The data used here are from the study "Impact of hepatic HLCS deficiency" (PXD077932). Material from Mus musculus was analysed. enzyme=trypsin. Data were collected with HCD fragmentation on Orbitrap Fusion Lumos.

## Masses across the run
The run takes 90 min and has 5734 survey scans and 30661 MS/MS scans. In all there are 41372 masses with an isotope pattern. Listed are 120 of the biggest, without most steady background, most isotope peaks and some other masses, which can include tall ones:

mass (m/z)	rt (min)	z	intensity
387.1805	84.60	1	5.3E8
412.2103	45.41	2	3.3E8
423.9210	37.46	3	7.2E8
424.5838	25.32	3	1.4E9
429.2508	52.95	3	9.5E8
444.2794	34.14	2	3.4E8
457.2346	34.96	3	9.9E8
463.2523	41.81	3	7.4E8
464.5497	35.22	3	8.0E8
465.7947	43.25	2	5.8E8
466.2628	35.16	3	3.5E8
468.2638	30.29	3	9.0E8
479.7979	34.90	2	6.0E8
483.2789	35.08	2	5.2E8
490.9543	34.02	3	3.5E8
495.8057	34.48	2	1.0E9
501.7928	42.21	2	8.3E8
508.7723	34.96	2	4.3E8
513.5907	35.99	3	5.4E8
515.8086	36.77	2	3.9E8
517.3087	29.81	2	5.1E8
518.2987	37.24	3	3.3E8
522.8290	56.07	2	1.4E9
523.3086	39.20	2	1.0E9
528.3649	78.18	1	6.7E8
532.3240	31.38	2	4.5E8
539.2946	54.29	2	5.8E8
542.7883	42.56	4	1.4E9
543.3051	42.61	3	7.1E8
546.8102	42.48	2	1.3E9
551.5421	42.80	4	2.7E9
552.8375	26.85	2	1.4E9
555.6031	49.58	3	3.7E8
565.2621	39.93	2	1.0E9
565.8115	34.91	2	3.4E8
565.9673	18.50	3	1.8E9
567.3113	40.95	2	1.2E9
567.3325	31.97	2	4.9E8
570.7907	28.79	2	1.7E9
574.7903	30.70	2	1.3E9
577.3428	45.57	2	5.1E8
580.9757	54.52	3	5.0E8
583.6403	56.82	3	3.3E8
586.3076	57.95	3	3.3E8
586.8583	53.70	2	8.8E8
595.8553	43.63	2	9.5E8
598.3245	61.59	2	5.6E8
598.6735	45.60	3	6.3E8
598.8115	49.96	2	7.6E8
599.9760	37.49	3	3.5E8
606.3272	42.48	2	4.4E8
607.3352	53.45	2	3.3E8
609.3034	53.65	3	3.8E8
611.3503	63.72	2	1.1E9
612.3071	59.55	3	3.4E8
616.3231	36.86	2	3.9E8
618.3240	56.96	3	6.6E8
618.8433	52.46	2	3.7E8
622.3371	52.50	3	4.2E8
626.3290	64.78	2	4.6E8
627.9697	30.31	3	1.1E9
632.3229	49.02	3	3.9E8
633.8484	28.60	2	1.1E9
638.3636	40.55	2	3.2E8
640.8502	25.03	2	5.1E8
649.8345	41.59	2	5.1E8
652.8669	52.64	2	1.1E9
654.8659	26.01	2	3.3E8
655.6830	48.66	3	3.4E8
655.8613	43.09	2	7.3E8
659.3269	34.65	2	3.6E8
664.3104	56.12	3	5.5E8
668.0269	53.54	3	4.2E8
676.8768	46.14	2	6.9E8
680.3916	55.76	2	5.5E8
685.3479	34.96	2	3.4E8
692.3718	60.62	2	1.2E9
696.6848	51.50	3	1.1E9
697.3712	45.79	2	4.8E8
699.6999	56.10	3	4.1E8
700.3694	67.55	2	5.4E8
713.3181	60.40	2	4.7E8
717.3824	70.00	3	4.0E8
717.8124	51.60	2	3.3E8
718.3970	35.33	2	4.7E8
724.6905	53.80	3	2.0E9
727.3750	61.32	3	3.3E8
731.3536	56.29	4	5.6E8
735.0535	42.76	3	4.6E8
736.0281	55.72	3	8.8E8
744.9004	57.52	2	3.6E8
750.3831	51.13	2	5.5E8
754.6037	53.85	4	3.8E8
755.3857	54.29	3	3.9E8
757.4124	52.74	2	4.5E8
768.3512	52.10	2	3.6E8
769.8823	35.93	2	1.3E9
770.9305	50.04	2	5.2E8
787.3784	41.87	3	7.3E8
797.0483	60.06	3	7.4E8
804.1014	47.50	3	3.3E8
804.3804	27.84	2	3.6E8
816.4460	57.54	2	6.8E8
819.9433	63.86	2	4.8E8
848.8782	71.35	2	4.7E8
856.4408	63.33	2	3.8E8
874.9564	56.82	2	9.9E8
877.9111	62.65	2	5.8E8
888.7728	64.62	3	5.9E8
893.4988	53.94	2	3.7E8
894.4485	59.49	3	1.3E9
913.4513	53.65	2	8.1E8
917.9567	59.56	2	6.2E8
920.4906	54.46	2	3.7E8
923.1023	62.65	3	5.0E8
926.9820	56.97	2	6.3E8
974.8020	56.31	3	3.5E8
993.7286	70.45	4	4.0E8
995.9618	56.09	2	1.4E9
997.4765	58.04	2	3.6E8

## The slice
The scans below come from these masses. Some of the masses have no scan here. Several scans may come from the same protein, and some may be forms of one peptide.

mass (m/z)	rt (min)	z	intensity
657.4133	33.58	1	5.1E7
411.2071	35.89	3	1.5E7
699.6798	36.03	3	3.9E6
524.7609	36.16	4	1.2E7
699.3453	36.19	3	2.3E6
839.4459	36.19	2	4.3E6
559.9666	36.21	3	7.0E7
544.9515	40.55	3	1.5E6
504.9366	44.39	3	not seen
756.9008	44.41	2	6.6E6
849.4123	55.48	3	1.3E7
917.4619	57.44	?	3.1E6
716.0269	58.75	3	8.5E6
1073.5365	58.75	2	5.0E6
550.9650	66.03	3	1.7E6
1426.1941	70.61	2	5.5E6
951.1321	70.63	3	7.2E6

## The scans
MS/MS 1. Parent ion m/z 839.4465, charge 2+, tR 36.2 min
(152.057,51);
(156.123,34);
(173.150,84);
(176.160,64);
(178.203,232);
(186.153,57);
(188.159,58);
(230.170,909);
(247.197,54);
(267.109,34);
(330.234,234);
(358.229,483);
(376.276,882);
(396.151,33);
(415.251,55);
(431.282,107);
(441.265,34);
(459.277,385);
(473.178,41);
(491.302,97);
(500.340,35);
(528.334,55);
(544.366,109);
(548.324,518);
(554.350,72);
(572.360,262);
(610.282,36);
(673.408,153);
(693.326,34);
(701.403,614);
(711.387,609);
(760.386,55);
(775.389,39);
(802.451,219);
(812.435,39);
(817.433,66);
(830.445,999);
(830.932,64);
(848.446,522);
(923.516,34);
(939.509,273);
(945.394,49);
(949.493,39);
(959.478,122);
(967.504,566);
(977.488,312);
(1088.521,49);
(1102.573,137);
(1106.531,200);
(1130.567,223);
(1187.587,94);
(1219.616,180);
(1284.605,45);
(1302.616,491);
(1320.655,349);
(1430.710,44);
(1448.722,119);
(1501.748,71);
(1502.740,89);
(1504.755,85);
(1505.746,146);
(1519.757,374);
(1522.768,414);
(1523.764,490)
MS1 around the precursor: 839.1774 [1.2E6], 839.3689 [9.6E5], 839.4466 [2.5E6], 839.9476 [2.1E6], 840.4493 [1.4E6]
Candidate peptides:
1. [+229.1629]-QTLEEHYGDK[+229.1629] - 99%
Annotated peaks: intact tag = 230.17; internal EH = 267.11; a1 = 330.23; b1 = 358.23; y1 = 376.28; internal EEH = 396.15; a2 = 431.28; b2-H2O = 441.27; b2 = 459.28; internal HYGD = 473.18; y2 = 491.30; a3 = 544.37; y3 = 548.32; b3-H2O = 554.35; b3 = 572.36; a4 = 673.41; b4 = 701.40; y4 = 711.39; a5 = 802.45; b5-H2O = 812.44; b5 = 830.45; precursor-NH3++ = 830.93; y5 = 848.45; a6 = 939.51; b6-H2O = 949.49; y6-H2O = 959.48; b6 = 967.50; y6 = 977.49; y7-H2O = 1088.52; a7 = 1102.57; y7 = 1106.53; b7 = 1130.57; b8 = 1187.59; y8 = 1219.62; b9-H2O = 1284.61; b9 = 1302.62; y9 = 1320.66

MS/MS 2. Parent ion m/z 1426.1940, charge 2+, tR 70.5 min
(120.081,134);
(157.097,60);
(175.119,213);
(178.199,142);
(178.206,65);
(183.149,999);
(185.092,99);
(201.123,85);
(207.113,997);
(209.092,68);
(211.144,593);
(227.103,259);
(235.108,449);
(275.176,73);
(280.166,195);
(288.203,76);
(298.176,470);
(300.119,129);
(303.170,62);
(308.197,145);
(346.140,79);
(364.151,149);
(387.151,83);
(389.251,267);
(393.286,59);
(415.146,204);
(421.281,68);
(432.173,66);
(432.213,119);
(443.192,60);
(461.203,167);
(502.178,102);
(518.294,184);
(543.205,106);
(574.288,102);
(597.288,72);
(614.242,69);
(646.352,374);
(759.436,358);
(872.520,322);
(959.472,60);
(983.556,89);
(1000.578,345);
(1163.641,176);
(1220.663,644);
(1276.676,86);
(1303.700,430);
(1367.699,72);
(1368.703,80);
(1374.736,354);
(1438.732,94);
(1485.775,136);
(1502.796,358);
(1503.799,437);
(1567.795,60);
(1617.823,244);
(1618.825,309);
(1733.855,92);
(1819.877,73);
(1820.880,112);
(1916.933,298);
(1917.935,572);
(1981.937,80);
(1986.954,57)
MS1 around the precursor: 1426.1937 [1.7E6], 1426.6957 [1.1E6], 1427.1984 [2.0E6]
Candidate peptides:
1. SFEPLPISPSDDQAM[+15.9949]GYQLLQETIR - 99%
Annotated peaks: F immonium = 120.08; y1 = 175.12; a2 = 207.11; b2 = 235.11; internal PIS-H2O = 280.17; y2 = 288.20; internal PIS = 298.18; internal PSD = 300.12; internal PLP = 308.20; b3-H2O = 346.14; b3 = 364.15; internal SPSD = 387.15; y3 = 389.25; internal PSDD = 415.15; internal PLPI = 421.28; b4-H2O = 443.19; b4 = 461.20; y4 = 518.29; internal PSDDQ = 543.21; b5 = 574.29; internal PISPSD = 597.29; internal PSDDQA = 614.24; y5 = 646.35; y6 = 759.44; y7 = 872.52; y8-NH3 = 983.56; y8 = 1000.58; y9 = 1163.64; y10 = 1220.66; y11-CH4SO = 1303.70; y11 = 1367.70; y11 M+1 = 1368.70; y12-CH4SO = 1374.74; y12 = 1438.73; y13-CH4SO = 1502.80; y13-CH4SO M+1 = 1503.80; y14-CH4SO = 1617.82; y14-CH4SO M+1 = 1618.83; y16-CH4SO = 1819.88; y16-CH4SO M+1 = 1820.88; y17-CH4SO = 1916.93; y17-CH4SO M+1 = 1917.94

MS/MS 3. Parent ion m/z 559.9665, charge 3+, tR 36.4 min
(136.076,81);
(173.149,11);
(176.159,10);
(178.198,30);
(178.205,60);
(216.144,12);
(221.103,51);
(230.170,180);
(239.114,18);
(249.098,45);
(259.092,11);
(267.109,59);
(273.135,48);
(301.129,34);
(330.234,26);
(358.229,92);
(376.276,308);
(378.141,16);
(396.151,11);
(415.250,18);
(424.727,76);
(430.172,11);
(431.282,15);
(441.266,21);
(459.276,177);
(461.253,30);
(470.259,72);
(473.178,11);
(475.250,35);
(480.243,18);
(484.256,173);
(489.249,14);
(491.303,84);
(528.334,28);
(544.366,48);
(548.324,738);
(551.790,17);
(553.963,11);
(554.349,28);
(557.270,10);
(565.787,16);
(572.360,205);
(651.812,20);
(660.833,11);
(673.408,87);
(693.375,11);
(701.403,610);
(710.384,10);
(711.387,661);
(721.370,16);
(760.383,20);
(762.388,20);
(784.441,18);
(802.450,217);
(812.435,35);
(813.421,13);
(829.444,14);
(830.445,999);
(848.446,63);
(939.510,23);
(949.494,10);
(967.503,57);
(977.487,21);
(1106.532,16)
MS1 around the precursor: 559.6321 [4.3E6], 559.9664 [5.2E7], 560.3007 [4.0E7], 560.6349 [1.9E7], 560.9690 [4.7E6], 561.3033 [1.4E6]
The same neutral mass as scan 1, in a different charge state and at about the same time. The peaks in common include scan 1's b6, y1, y2, y3, y4, y5, y6 and y7.
Candidate peptides:
1. [+229.1629]-QTLEEHYGDK[+229.1629] - 99%
Annotated peaks: Y immonium = 136.08; intact tag = 230.17; internal EH-CO = 239.11; internal EH-H2O = 249.10; internal EE = 259.09; internal EH = 267.11; internal HY-CO = 273.14; internal HY = 301.13; a1 = 330.23; b1 = 358.23; y1 = 376.28; internal EEH-H2O = 378.14; internal EEH = 396.15; y5++ = 424.73; internal EHY = 430.17; a2 = 431.28; b2-H2O = 441.27; b2 = 459.28; internal HYGD = 473.18; b6-H2O++ = 475.25; y6-H2O++ = 480.24; b6++ = 484.26; y6++ = 489.25; y2 = 491.30; a3 = 544.37; y3 = 548.32; precursor-H2O+++ = 553.96; b3-H2O = 554.35; b7-NH3++ = 557.27; b7++ = 565.79; b3 = 572.36; b9++ = 651.81; y9++ = 660.83; a4 = 673.41; y4-H2O = 693.38; b4 = 701.40; y4 = 711.39; a5 = 802.45; b5-H2O = 812.44; b5-NH3 = 813.42; b5 = 830.45; y5 = 848.45; a6 = 939.51; b6-H2O = 949.49; b6 = 967.50; y6 = 977.49; y7 = 1106.53

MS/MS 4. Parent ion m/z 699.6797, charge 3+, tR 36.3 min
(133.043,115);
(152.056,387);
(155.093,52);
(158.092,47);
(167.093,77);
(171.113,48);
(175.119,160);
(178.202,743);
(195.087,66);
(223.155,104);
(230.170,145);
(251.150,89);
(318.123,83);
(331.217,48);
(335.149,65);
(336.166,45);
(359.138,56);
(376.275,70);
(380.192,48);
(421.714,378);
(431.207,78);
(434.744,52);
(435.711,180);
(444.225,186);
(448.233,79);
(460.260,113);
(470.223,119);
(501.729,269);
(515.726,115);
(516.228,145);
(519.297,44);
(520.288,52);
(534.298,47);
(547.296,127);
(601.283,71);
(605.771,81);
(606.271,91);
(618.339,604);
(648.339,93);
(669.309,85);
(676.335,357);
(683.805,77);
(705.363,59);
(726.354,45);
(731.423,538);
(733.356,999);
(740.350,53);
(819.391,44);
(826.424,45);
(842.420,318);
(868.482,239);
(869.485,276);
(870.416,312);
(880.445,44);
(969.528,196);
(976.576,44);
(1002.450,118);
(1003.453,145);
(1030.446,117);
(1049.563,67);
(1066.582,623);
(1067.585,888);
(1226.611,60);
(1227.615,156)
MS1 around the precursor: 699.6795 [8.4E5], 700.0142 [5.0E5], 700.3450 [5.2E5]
Candidate peptides:
1. [+229.1629]-TESEGHC[+57.0215]PTHIAVLC[+57.0215]R via the M+1 peak - 99%
Annotated peaks: C(cam) immonium = 133.04; y1-NH3 = 158.09; internal GH-CO = 167.09; internal AV = 171.11; y1 = 175.12; internal GH = 195.09; internal HI-CO = 223.16; intact tag = 230.17; internal HI = 251.15; y2-NH3 = 318.12; b1 = 331.22; y2 = 335.15; internal PTH = 336.17; internal C[+57.0215]PT = 359.14; y3-NH3 = 431.21; y7++ = 434.74; b6++ = 435.71; internal AVLC[+57.0215] = 444.23; y3 = 448.23; b2 = 460.26; b7++ = 515.73; b7++ M+1 = 516.23; a3 = 519.30; internal PTHIA = 520.29; b3 = 547.30; b9-H2O++ = 605.77; b9-H2O++ M+1 = 606.27; y5 = 618.34; a4 = 648.34; b4 = 676.34; a5 = 705.36; y6 = 731.42; b5 = 733.36; a6 = 842.42; y7 = 868.48; y7 M+1 = 869.49; b6 = 870.42; y8 = 969.53; a7 = 1002.45; a7 M+1 = 1003.45; b7 = 1030.45; y9-NH3 = 1049.56; y9 = 1066.58; y9 M+1 = 1067.59; y10 = 1226.61; y10 M+1 = 1227.62

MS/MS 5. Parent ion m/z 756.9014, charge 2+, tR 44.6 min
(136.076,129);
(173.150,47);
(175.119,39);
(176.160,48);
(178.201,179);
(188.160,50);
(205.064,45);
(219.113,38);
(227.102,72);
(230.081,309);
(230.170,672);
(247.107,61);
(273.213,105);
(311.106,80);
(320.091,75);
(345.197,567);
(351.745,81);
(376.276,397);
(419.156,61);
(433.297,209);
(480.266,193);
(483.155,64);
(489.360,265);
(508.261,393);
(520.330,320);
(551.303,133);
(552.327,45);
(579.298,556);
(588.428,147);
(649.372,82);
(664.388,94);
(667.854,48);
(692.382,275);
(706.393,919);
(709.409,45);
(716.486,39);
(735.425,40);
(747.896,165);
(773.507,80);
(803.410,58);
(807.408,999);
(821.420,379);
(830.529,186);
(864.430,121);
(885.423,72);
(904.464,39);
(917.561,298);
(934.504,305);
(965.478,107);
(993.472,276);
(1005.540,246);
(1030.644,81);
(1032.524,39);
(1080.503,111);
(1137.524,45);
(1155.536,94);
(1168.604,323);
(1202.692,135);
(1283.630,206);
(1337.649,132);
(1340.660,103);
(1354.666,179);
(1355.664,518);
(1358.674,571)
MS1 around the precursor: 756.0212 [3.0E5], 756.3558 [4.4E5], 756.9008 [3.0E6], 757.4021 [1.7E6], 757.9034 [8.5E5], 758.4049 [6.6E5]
Candidate peptides:
1. [+229.1629]-DYALDGESGK[+229.1629] - 99%
Annotated peaks: Y immonium = 136.08; intact tag = 230.17; b1 = 345.20; y1 = 376.28; y2 = 433.30; a2 = 480.27; b2 = 508.26; y3 = 520.33; a3 = 551.30; b3 = 579.30; y4 = 649.37; a4 = 664.39; b4 = 692.38; y5 = 706.39; precursor-H2O++ = 747.90; y6-H2O = 803.41; b5 = 807.41; y6 = 821.42; b6 = 864.43; y7 = 934.50; a7 = 965.48; b7 = 993.47; y8 = 1005.54; b8 = 1080.50; b9 = 1137.52; y9 = 1168.60

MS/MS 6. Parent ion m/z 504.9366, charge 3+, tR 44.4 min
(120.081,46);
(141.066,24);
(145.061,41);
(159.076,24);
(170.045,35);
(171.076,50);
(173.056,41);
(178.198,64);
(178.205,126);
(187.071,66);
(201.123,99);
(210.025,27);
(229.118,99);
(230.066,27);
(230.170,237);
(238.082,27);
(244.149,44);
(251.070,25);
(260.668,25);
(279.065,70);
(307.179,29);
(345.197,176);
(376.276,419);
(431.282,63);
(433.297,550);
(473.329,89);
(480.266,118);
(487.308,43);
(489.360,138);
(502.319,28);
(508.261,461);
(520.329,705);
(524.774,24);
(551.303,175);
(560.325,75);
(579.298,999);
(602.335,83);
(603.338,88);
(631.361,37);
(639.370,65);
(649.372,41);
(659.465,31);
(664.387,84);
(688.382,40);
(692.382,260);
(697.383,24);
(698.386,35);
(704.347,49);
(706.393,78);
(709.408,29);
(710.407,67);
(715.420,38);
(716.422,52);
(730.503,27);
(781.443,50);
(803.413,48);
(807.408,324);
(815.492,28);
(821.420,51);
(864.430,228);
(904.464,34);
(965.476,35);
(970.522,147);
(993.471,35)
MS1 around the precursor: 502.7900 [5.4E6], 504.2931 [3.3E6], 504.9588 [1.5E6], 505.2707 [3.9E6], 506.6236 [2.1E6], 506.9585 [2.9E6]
Same neutral mass as scan 5, in a different charge state and at about the same time. Shared peaks include scan 5's b6, b7, y1, y2, y3, y4, y5 and y6.
Candidate peptides:
1. [+229.1629]-DYALDGESGK[+229.1629] - 99%
Annotated peaks: internal SG = 145.06; internal GE-CO = 159.08; internal DG = 173.06; internal GE = 187.07; internal LD-CO = 201.12; internal LD = 229.12; intact tag = 230.17; y3++ = 260.67; b1 = 345.20; y1 = 376.28; y2 = 433.30; a2 = 480.27; y3-H2O = 502.32; b2 = 508.26; y3 = 520.33; a3 = 551.30; b3 = 579.30; y4-H2O = 631.36; y4 = 649.37; a4 = 664.39; y5-H2O = 688.38; b4 = 692.38; y5 = 706.39; y6-H2O = 803.41; b5 = 807.41; y6 = 821.42; b6 = 864.43; a7 = 965.48; b7 = 993.47

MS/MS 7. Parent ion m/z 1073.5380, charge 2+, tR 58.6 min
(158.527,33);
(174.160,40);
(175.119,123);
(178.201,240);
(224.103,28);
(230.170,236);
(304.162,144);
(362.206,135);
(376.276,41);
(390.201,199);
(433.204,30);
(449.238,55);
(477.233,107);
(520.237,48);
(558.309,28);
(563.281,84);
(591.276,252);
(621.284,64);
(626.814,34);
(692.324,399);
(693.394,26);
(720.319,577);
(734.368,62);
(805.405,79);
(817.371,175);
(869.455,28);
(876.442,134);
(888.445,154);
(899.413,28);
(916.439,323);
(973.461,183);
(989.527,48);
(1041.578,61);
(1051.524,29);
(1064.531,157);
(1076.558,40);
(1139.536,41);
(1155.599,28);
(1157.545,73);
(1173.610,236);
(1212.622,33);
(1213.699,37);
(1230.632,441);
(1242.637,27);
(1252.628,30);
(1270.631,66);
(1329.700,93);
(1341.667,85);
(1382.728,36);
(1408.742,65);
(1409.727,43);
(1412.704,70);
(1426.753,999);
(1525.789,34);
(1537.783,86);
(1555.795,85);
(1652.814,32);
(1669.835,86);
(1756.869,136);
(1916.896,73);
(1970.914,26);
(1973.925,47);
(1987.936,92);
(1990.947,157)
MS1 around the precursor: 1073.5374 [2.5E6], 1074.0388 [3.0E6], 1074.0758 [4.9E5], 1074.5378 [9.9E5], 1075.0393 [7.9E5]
Candidate peptides:
1. [+229.1629]-C[+57.0215]SNEPVGPSIAALTSEER - 99%
Annotated peaks: y1 = 175.12; intact tag = 230.17; y2 = 304.16; a1 = 362.21; b1 = 390.20; y3 = 433.20; a2 = 449.24; b2 = 477.23; y4 = 520.24; a3 = 563.28; b3 = 591.28; y5 = 621.28; a4 = 692.32; b4 = 720.32; y6 = 734.37; y7 = 805.41; b5 = 817.37; y8 = 876.44; a6 = 888.45; b6-NH3 = 899.41; b6 = 916.44; b7 = 973.46; y9 = 989.53; precursor-H2O++ = 1064.53; y10 = 1076.56; b9-H2O = 1139.54; y11-H2O = 1155.60; b9 = 1157.55; y11 = 1173.61; y12-H2O = 1212.62; y12 = 1230.63; a10 = 1242.64; b10-H2O = 1252.63; b10 = 1270.63; y13 = 1329.70; b11 = 1341.67; y14-H2O = 1408.74; y14-NH3 = 1409.73; b12 = 1412.70; y14 = 1426.75; b13 = 1525.79; y15-H2O = 1537.78; y15 = 1555.80; y16-NH3 = 1652.81; y16 = 1669.84; y17 = 1756.87

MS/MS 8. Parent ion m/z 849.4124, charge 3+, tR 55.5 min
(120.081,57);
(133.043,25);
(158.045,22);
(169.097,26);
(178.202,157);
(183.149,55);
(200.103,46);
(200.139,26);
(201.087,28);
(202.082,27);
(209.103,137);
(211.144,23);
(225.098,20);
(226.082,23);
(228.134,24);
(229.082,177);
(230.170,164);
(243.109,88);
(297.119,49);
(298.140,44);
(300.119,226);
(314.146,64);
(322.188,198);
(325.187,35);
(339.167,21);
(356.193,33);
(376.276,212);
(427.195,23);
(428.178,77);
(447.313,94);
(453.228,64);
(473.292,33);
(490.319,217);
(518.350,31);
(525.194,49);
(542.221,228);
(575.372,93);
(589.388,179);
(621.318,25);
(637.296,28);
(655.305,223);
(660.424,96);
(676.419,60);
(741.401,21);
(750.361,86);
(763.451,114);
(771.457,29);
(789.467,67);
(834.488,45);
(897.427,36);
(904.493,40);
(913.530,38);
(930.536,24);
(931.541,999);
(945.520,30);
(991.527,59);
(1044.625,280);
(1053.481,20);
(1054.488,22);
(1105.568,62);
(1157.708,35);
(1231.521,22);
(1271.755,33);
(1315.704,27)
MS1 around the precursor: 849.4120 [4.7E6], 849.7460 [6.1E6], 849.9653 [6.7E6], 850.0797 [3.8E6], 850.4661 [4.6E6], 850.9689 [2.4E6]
Candidate peptides:
1. AHIMPAEFSSC[+57.0215]PLNSDEAVNK[+229.1629] - 99%
Annotated peaks: F immonium = 120.08; C(cam) immonium = 133.04; b2 = 209.10; intact tag = 230.17; internal PAE = 298.14; b3 = 322.19; internal PLN = 325.19; y1 = 376.28; b4 = 453.23; y2-NH3 = 473.29; y2 = 490.32; y3 = 589.39; b6 = 621.32; y4 = 660.42; b7 = 750.36; y5-H2O = 771.46; y5 = 789.47; b8 = 897.43; y6 = 904.49; y7 = 991.53; b10-H2O = 1053.48; b10-H2O M+1 = 1054.49; y8 = 1105.57; b11 = 1231.52; y10 = 1315.70

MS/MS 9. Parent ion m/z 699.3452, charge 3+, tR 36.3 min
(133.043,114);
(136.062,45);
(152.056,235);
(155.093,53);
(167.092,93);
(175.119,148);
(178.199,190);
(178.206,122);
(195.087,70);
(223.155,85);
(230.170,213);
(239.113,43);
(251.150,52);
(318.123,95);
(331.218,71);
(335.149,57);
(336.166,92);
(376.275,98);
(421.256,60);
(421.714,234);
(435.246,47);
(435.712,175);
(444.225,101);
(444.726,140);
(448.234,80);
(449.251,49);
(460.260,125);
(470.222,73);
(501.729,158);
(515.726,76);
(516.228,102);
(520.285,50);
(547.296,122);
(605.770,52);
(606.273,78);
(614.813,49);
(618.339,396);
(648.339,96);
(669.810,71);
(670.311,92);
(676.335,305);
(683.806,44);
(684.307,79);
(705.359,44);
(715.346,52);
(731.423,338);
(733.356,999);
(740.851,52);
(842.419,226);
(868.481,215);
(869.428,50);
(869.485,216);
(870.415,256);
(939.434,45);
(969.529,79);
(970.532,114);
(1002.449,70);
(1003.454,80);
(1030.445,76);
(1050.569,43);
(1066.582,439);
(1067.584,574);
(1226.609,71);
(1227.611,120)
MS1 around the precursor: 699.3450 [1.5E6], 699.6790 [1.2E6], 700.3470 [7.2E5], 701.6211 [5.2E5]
Candidate peptides:
1. [+229.1629]-TESEGHC[+57.0215]PTHIAVLC[+57.0215]R - 99%
Annotated peaks: C(cam) immonium = 133.04; internal GH-CO = 167.09; y1 = 175.12; internal GH = 195.09; internal HI-CO = 223.16; intact tag = 230.17; internal TH = 239.11; internal HI = 251.15; y2-NH3 = 318.12; b1 = 331.22; y2 = 335.15; internal PTH = 336.17; internal HIAV = 421.26; b6++ = 435.71; internal AVLC[+57.0215] = 444.23; y3 = 448.23; internal PTHI = 449.25; b2 = 460.26; b7++ = 515.73; internal PTHIA = 520.29; b3 = 547.30; b9-H2O++ = 605.77; b9-H2O++ M+1 = 606.27; y5 = 618.34; a4 = 648.34; b4 = 676.34; a5 = 705.36; b5-H2O = 715.35; y6 = 731.42; b5 = 733.36; a6 = 842.42; y7 = 868.48; y7 M+1 = 869.49; b6 = 870.42; y8 = 969.53; a7 = 1002.45; a7 M+1 = 1003.45; b7 = 1030.45; y9 = 1066.58; y9 M+1 = 1067.58; y10 = 1226.61

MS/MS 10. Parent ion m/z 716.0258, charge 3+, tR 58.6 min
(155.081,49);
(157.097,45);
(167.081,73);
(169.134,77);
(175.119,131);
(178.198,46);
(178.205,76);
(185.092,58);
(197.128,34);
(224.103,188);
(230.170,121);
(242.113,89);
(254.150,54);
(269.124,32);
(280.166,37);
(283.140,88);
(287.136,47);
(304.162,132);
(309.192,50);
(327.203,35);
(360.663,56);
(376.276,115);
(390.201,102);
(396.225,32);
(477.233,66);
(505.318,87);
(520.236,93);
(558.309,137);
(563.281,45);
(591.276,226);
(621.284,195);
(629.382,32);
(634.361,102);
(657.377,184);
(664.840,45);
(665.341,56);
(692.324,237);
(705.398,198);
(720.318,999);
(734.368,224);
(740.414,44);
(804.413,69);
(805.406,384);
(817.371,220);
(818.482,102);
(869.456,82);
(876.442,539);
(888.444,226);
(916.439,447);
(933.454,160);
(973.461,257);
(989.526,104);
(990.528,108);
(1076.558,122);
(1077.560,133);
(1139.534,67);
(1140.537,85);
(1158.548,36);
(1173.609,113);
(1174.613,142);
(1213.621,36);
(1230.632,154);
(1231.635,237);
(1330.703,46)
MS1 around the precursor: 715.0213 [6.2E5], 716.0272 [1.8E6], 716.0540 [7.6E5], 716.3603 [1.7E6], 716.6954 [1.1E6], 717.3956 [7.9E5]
Same neutral mass as scan 7, at another charge and at about the same time. The peaks in common include that scan's y5, y6, y7, y8, y9, y10, y11 and y12.
Candidate peptides:
1. [+229.1629]-C[+57.0215]SNEPVGPSIAALTSEER - 99%
Annotated peaks: internal GP = 155.08; internal VG = 157.10; internal PS-H2O = 167.08; internal PV-CO = 169.13; y1 = 175.12; internal PS = 185.09; internal PV = 197.13; internal GPS-H2O = 224.10; intact tag = 230.17; internal GPS = 242.11; internal PVG = 254.15; y2-NH3 = 287.14; y2 = 304.16; b1 = 390.20; b2 = 477.23; y4 = 520.24; a3 = 563.28; b3 = 591.28; y5 = 621.28; a4 = 692.32; b4 = 720.32; y6 = 734.37; y7 = 805.41; b5 = 817.37; y8 = 876.44; a6 = 888.44; b6 = 916.44; b7 = 973.46; y9 = 989.53; y9 M+1 = 990.53; y10 = 1076.56; y10 M+1 = 1077.56; b9-H2O = 1139.53; b9-H2O M+1 = 1140.54; y11 = 1173.61; y11 M+1 = 1174.61; y12 = 1230.63

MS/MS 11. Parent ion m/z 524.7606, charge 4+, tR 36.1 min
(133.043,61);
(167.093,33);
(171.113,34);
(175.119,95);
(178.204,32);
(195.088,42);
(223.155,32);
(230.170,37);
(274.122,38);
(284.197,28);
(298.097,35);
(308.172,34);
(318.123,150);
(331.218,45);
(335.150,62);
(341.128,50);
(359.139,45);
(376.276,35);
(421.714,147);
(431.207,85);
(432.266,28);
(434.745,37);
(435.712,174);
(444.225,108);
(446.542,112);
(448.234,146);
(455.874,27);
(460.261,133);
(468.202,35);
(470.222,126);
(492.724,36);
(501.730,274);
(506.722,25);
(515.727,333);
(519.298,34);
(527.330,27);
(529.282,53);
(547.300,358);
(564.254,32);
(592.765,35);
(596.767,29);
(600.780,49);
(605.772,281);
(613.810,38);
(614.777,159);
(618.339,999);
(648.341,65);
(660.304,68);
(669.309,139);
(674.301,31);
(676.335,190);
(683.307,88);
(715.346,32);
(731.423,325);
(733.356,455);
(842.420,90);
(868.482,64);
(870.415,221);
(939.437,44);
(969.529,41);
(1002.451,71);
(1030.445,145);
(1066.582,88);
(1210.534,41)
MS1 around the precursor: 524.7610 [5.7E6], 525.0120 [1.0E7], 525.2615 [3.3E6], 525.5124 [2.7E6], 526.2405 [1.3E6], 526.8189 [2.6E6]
Same neutral mass as scan 9, in a different charge state and at about the same time. Shared peaks include scan 9's y1, y2, y3, y5, y6, y7, y8 and y9.
Candidate peptides:
1. [+229.1629]-TESEGHC[+57.0215]PTHIAVLC[+57.0215]R - 99%
Annotated peaks: C(cam) immonium = 133.04; internal GH-CO = 167.09; internal AV = 171.11; y1 = 175.12; internal GH = 195.09; intact tag = 230.17; internal LC[+57.0215] = 274.12; internal IAV = 284.20; internal HC[+57.0215] = 298.10; y2-NH3 = 318.12; b1 = 331.22; y2 = 335.15; internal C[+57.0215]PT-H2O = 341.13; internal C[+57.0215]PT = 359.14; y3-NH3 = 431.21; a2 = 432.27; y7++ = 434.75; b6++ = 435.71; internal AVLC[+57.0215] = 444.23; y3 = 448.23; b10+++ = 455.87; b2 = 460.26; b7-H2O++ = 506.72; b7++ = 515.73; a3 = 519.30; b3-H2O = 529.28; b8++ = 564.25; b9-H2O++ = 605.77; y10++ = 613.81; b9++ = 614.78; y5 = 618.34; a4 = 648.34; b10-H2O++ = 674.30; b4 = 676.34; b10++ = 683.31; b5-H2O = 715.35; y6 = 731.42; b5 = 733.36; a6 = 842.42; y7 = 868.48; b6 = 870.42; y8 = 969.53; a7 = 1002.45; b7 = 1030.45; y9 = 1066.58; b9-H2O = 1210.53

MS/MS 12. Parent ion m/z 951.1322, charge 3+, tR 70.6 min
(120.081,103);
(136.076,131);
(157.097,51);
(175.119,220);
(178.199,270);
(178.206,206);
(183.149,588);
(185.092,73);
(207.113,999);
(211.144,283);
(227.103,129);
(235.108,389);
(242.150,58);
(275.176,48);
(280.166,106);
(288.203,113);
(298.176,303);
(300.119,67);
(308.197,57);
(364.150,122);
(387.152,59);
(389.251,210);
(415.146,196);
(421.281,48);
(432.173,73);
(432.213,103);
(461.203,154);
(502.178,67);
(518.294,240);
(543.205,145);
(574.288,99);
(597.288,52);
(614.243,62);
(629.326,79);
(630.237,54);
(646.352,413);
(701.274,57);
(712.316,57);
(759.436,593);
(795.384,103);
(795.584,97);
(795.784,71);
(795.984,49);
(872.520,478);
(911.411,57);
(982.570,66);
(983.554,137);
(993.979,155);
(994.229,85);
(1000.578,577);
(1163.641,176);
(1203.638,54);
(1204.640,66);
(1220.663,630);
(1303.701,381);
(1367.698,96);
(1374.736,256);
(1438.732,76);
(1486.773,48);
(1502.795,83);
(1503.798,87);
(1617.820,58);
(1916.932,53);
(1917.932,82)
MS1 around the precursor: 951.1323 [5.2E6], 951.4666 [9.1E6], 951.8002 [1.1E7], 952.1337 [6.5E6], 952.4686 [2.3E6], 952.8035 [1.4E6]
The same neutral mass as scan 2, at another charge and at about the same time. The peaks in common include scan 2's y5, y6, y7, y8, y9, y10, y11 and y12.
Candidate peptides:
1. SFEPLPISPSDDQAM[+15.9949]GYQLLQETIR - 99%
Annotated peaks: F immonium = 120.08; Y immonium = 136.08; internal SP-CO = 157.10; y1 = 175.12; internal PL-CO = 183.15; internal SP = 185.09; a2 = 207.11; internal PL = 211.14; internal EP = 227.10; b2 = 235.11; internal QL = 242.15; internal PIS-H2O = 280.17; y2 = 288.20; internal PIS = 298.18; internal PSD = 300.12; internal PLP = 308.20; b3 = 364.15; internal SPSD = 387.15; y3 = 389.25; internal PSDD = 415.15; internal PLPI = 421.28; b4 = 461.20; y4 = 518.29; internal PSDDQ = 543.21; b5 = 574.29; internal PISPSD = 597.29; internal PSDDQA = 614.24; y5-NH3 = 629.33; y5 = 646.35; y6 = 759.44; y7 = 872.52; y8-H2O = 982.57; y8-NH3 = 983.55; y8 = 1000.58; y9 = 1163.64; y10-NH3 = 1203.64; y10-NH3 M+1 = 1204.64; y10 = 1220.66; y11-CH4SO = 1303.70; y11 = 1367.70; y12-CH4SO = 1374.74; y12 = 1438.73; y13-CH4SO = 1502.80; y13-CH4SO M+1 = 1503.80; y14-CH4SO = 1617.82; y17-CH4SO = 1916.93; y17-CH4SO M+1 = 1917.93

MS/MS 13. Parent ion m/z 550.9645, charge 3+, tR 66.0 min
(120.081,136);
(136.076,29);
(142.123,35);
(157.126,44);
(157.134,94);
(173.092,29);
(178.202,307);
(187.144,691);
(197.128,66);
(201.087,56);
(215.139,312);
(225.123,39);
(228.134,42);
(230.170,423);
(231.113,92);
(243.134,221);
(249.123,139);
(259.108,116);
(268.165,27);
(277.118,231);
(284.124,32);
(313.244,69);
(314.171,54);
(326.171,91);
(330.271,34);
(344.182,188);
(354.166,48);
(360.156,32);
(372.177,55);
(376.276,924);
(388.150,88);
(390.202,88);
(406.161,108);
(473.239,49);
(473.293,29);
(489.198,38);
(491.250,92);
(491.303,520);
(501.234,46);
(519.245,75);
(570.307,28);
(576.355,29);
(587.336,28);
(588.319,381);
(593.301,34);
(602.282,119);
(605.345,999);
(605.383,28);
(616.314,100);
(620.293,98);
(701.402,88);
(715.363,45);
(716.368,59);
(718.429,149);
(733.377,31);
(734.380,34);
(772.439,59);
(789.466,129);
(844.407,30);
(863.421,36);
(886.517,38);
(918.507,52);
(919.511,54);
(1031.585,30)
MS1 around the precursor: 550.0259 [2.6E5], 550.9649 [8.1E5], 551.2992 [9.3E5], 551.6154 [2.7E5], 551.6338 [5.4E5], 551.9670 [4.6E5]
Candidate peptides:
1. TLEFELEALNDK[+229.1629] - 99%
Annotated peaks: F immonium = 120.08; internal EA-CO = 173.09; a2 = 187.14; b2-H2O = 197.13; internal EA = 201.09; b2 = 215.14; internal LE-H2O = 225.12; internal LN = 228.13; intact tag = 230.17; internal LE = 243.13; internal EF-CO = 249.12; internal EF-H2O = 259.11; internal EF = 277.12; internal LEA = 314.17; b3-H2O = 326.17; b3 = 344.18; internal ELE-H2O = 354.17; internal ELE = 372.18; y1 = 376.28; internal EFE-H2O = 388.15; internal LEF = 390.20; internal EFE = 406.16; b4-H2O = 473.24; y2-H2O = 473.29; b4 = 491.25; y2 = 491.30; internal LEFE = 519.25; y3-H2O = 587.34; y3-NH3 = 588.32; b5-H2O = 602.28; y3 = 605.35; b5 = 620.29; y4-NH3 = 701.40; b6-H2O = 715.36; y4 = 718.43; b6 = 733.38; y5-NH3 = 772.44; y5 = 789.47; b7-H2O = 844.41; y6 = 918.51; y6 M+1 = 919.51; y7 = 1031.59

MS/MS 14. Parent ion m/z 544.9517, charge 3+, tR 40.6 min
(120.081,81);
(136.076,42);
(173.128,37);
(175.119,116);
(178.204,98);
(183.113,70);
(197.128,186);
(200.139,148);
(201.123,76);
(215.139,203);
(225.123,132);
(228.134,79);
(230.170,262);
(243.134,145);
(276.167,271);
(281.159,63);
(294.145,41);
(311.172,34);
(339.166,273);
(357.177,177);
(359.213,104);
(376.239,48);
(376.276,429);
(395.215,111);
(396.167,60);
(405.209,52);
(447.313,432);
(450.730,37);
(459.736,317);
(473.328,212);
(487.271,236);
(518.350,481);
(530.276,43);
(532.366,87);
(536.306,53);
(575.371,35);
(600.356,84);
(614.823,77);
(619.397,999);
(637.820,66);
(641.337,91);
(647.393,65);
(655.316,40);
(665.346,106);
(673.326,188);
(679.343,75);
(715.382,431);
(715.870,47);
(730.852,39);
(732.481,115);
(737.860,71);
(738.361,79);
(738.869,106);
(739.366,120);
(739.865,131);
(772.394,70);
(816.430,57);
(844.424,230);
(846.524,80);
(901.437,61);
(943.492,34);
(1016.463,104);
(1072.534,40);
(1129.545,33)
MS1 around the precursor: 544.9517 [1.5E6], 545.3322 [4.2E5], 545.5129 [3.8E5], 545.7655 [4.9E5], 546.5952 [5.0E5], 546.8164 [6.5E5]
Candidate peptides:
1. [+229.1629]-EQLDEVERETR - 99%
Annotated peaks: y1 = 175.12; intact tag = 230.17; y2 = 276.17; y4++ = 281.16; internal QLD = 357.18; b1 = 359.21; y6++ = 395.22; y3 = 405.21; y7-H2O++ = 450.73; y7++ = 459.74; b2 = 487.27; b3 = 600.36; b8++ = 614.82; y10++ = 637.82; y5-NH3 = 673.33; b9++ = 679.34; b4 = 715.38; y6-NH3 = 772.39; a5 = 816.43; b5 = 844.42; y7-NH3 = 901.44; b6 = 943.49; y8-NH3 = 1016.46; b7 = 1072.53; y9-NH3 = 1129.55

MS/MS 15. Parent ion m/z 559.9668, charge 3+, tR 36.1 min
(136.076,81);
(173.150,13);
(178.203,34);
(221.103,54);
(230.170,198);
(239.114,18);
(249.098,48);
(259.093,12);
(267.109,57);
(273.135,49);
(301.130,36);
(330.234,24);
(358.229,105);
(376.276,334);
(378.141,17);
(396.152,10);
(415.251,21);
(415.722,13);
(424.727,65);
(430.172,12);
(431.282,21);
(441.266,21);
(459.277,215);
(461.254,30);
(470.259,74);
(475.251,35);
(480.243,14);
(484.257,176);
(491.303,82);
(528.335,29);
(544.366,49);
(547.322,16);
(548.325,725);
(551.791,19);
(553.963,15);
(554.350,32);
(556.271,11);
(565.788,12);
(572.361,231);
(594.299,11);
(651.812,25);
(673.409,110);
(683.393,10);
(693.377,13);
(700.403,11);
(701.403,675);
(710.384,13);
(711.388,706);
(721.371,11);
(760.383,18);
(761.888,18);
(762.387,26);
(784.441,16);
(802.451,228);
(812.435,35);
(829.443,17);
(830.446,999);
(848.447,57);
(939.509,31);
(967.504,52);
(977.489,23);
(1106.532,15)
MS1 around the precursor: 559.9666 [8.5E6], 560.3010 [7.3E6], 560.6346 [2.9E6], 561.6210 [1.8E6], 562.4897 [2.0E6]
The same neutral mass as scan 1, at another charge and at about the same time. Recurring here: scan 1's b6, y1, y2, y3, y4, y5, y6 and y7.
Candidate peptides:
1. [+229.1629]-QTLEEHYGDK[+229.1629] - 99%
Annotated peaks: Y immonium = 136.08; intact tag = 230.17; internal EH-CO = 239.11; internal EH-H2O = 249.10; internal EE = 259.09; internal EH = 267.11; internal HY-CO = 273.14; internal HY = 301.13; a1 = 330.23; b1 = 358.23; y1 = 376.28; internal EEH-H2O = 378.14; internal EEH = 396.15; y5-H2O++ = 415.72; y5++ = 424.73; internal EHY = 430.17; a2 = 431.28; b2-H2O = 441.27; b2 = 459.28; b6-H2O++ = 475.25; y6-H2O++ = 480.24; b6++ = 484.26; y2 = 491.30; a3 = 544.37; y3 = 548.33; precursor-H2O+++ = 553.96; b3-H2O = 554.35; b7++ = 565.79; b3 = 572.36; b8++ = 594.30; b9++ = 651.81; a4 = 673.41; b4-H2O = 683.39; y4-H2O = 693.38; b4 = 701.40; y4 = 711.39; a5 = 802.45; b5-H2O = 812.44; b5 = 830.45; y5 = 848.45; a6 = 939.51; b6 = 967.50; y6 = 977.49; y7 = 1106.53

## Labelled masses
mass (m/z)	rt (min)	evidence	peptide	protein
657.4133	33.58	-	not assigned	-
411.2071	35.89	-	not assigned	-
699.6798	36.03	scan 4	[+229.1629]-TESEGHC[+57.0215]PTHIAVLC[+57.0215]R via the M+1 peak	Crot
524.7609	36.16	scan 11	[+229.1629]-TESEGHC[+57.0215]PTHIAVLC[+57.0215]R	Crot
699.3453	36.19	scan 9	[+229.1629]-TESEGHC[+57.0215]PTHIAVLC[+57.0215]R	Crot
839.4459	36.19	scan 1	[+229.1629]-QTLEEHYGDK[+229.1629]	Ester hydrolase C11orf54 homolog (Q91V76)
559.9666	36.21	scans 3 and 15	[+229.1629]-QTLEEHYGDK[+229.1629]	Ester hydrolase C11orf54 homolog (Q91V76)
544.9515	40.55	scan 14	[+229.1629]-EQLDEVERETR	Itsn1
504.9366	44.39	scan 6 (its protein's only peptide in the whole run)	[+229.1629]-DYALDGESGK[+229.1629]	Srp68 (rests on one peptide)
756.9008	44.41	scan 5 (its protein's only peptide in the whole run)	[+229.1629]-DYALDGESGK[+229.1629]	Srp68 (rests on one peptide)
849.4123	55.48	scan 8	AHIMPAEFSSC[+57.0215]PLNSDEAVNK[+229.1629]	Ester hydrolase C11orf54 homolog (Q91V76)
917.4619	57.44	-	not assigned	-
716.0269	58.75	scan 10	[+229.1629]-C[+57.0215]SNEPVGPSIAALTSEER	Crot
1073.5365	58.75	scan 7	[+229.1629]-C[+57.0215]SNEPVGPSIAALTSEER	Crot
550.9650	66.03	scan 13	TLEFELEALNDK[+229.1629]	Itsn1
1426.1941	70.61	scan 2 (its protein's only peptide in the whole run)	SFEPLPISPSDDQAM[+15.9949]GYQLLQETIR	Pm20d1 (rests on one peptide)
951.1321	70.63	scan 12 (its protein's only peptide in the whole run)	SFEPLPISPSDDQAM[+15.9949]GYQLLQETIR	Pm20d1 (rests on one peptide)

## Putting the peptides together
- Scans 1, 3, 8 and 15: 2 peptides of Ester hydrolase C11orf54 homolog (Q91V76). These scans cover residues 190-199 and 216-236 of its 315 residues.
- Scans 4, 7, 9, 10 and 11: 2 peptides of Peroxisomal carnitine O-octanoyltransferase (Crot, Q9DC50). These scans cover residues 182-197 and 228-245 of its 612 residues.
- Scans 13 and 14: 2 peptides of Intersectin-1 (Itsn1, Q9Z0R4). These scans cover residues 476-487 and 583-593 of its 1714 residues.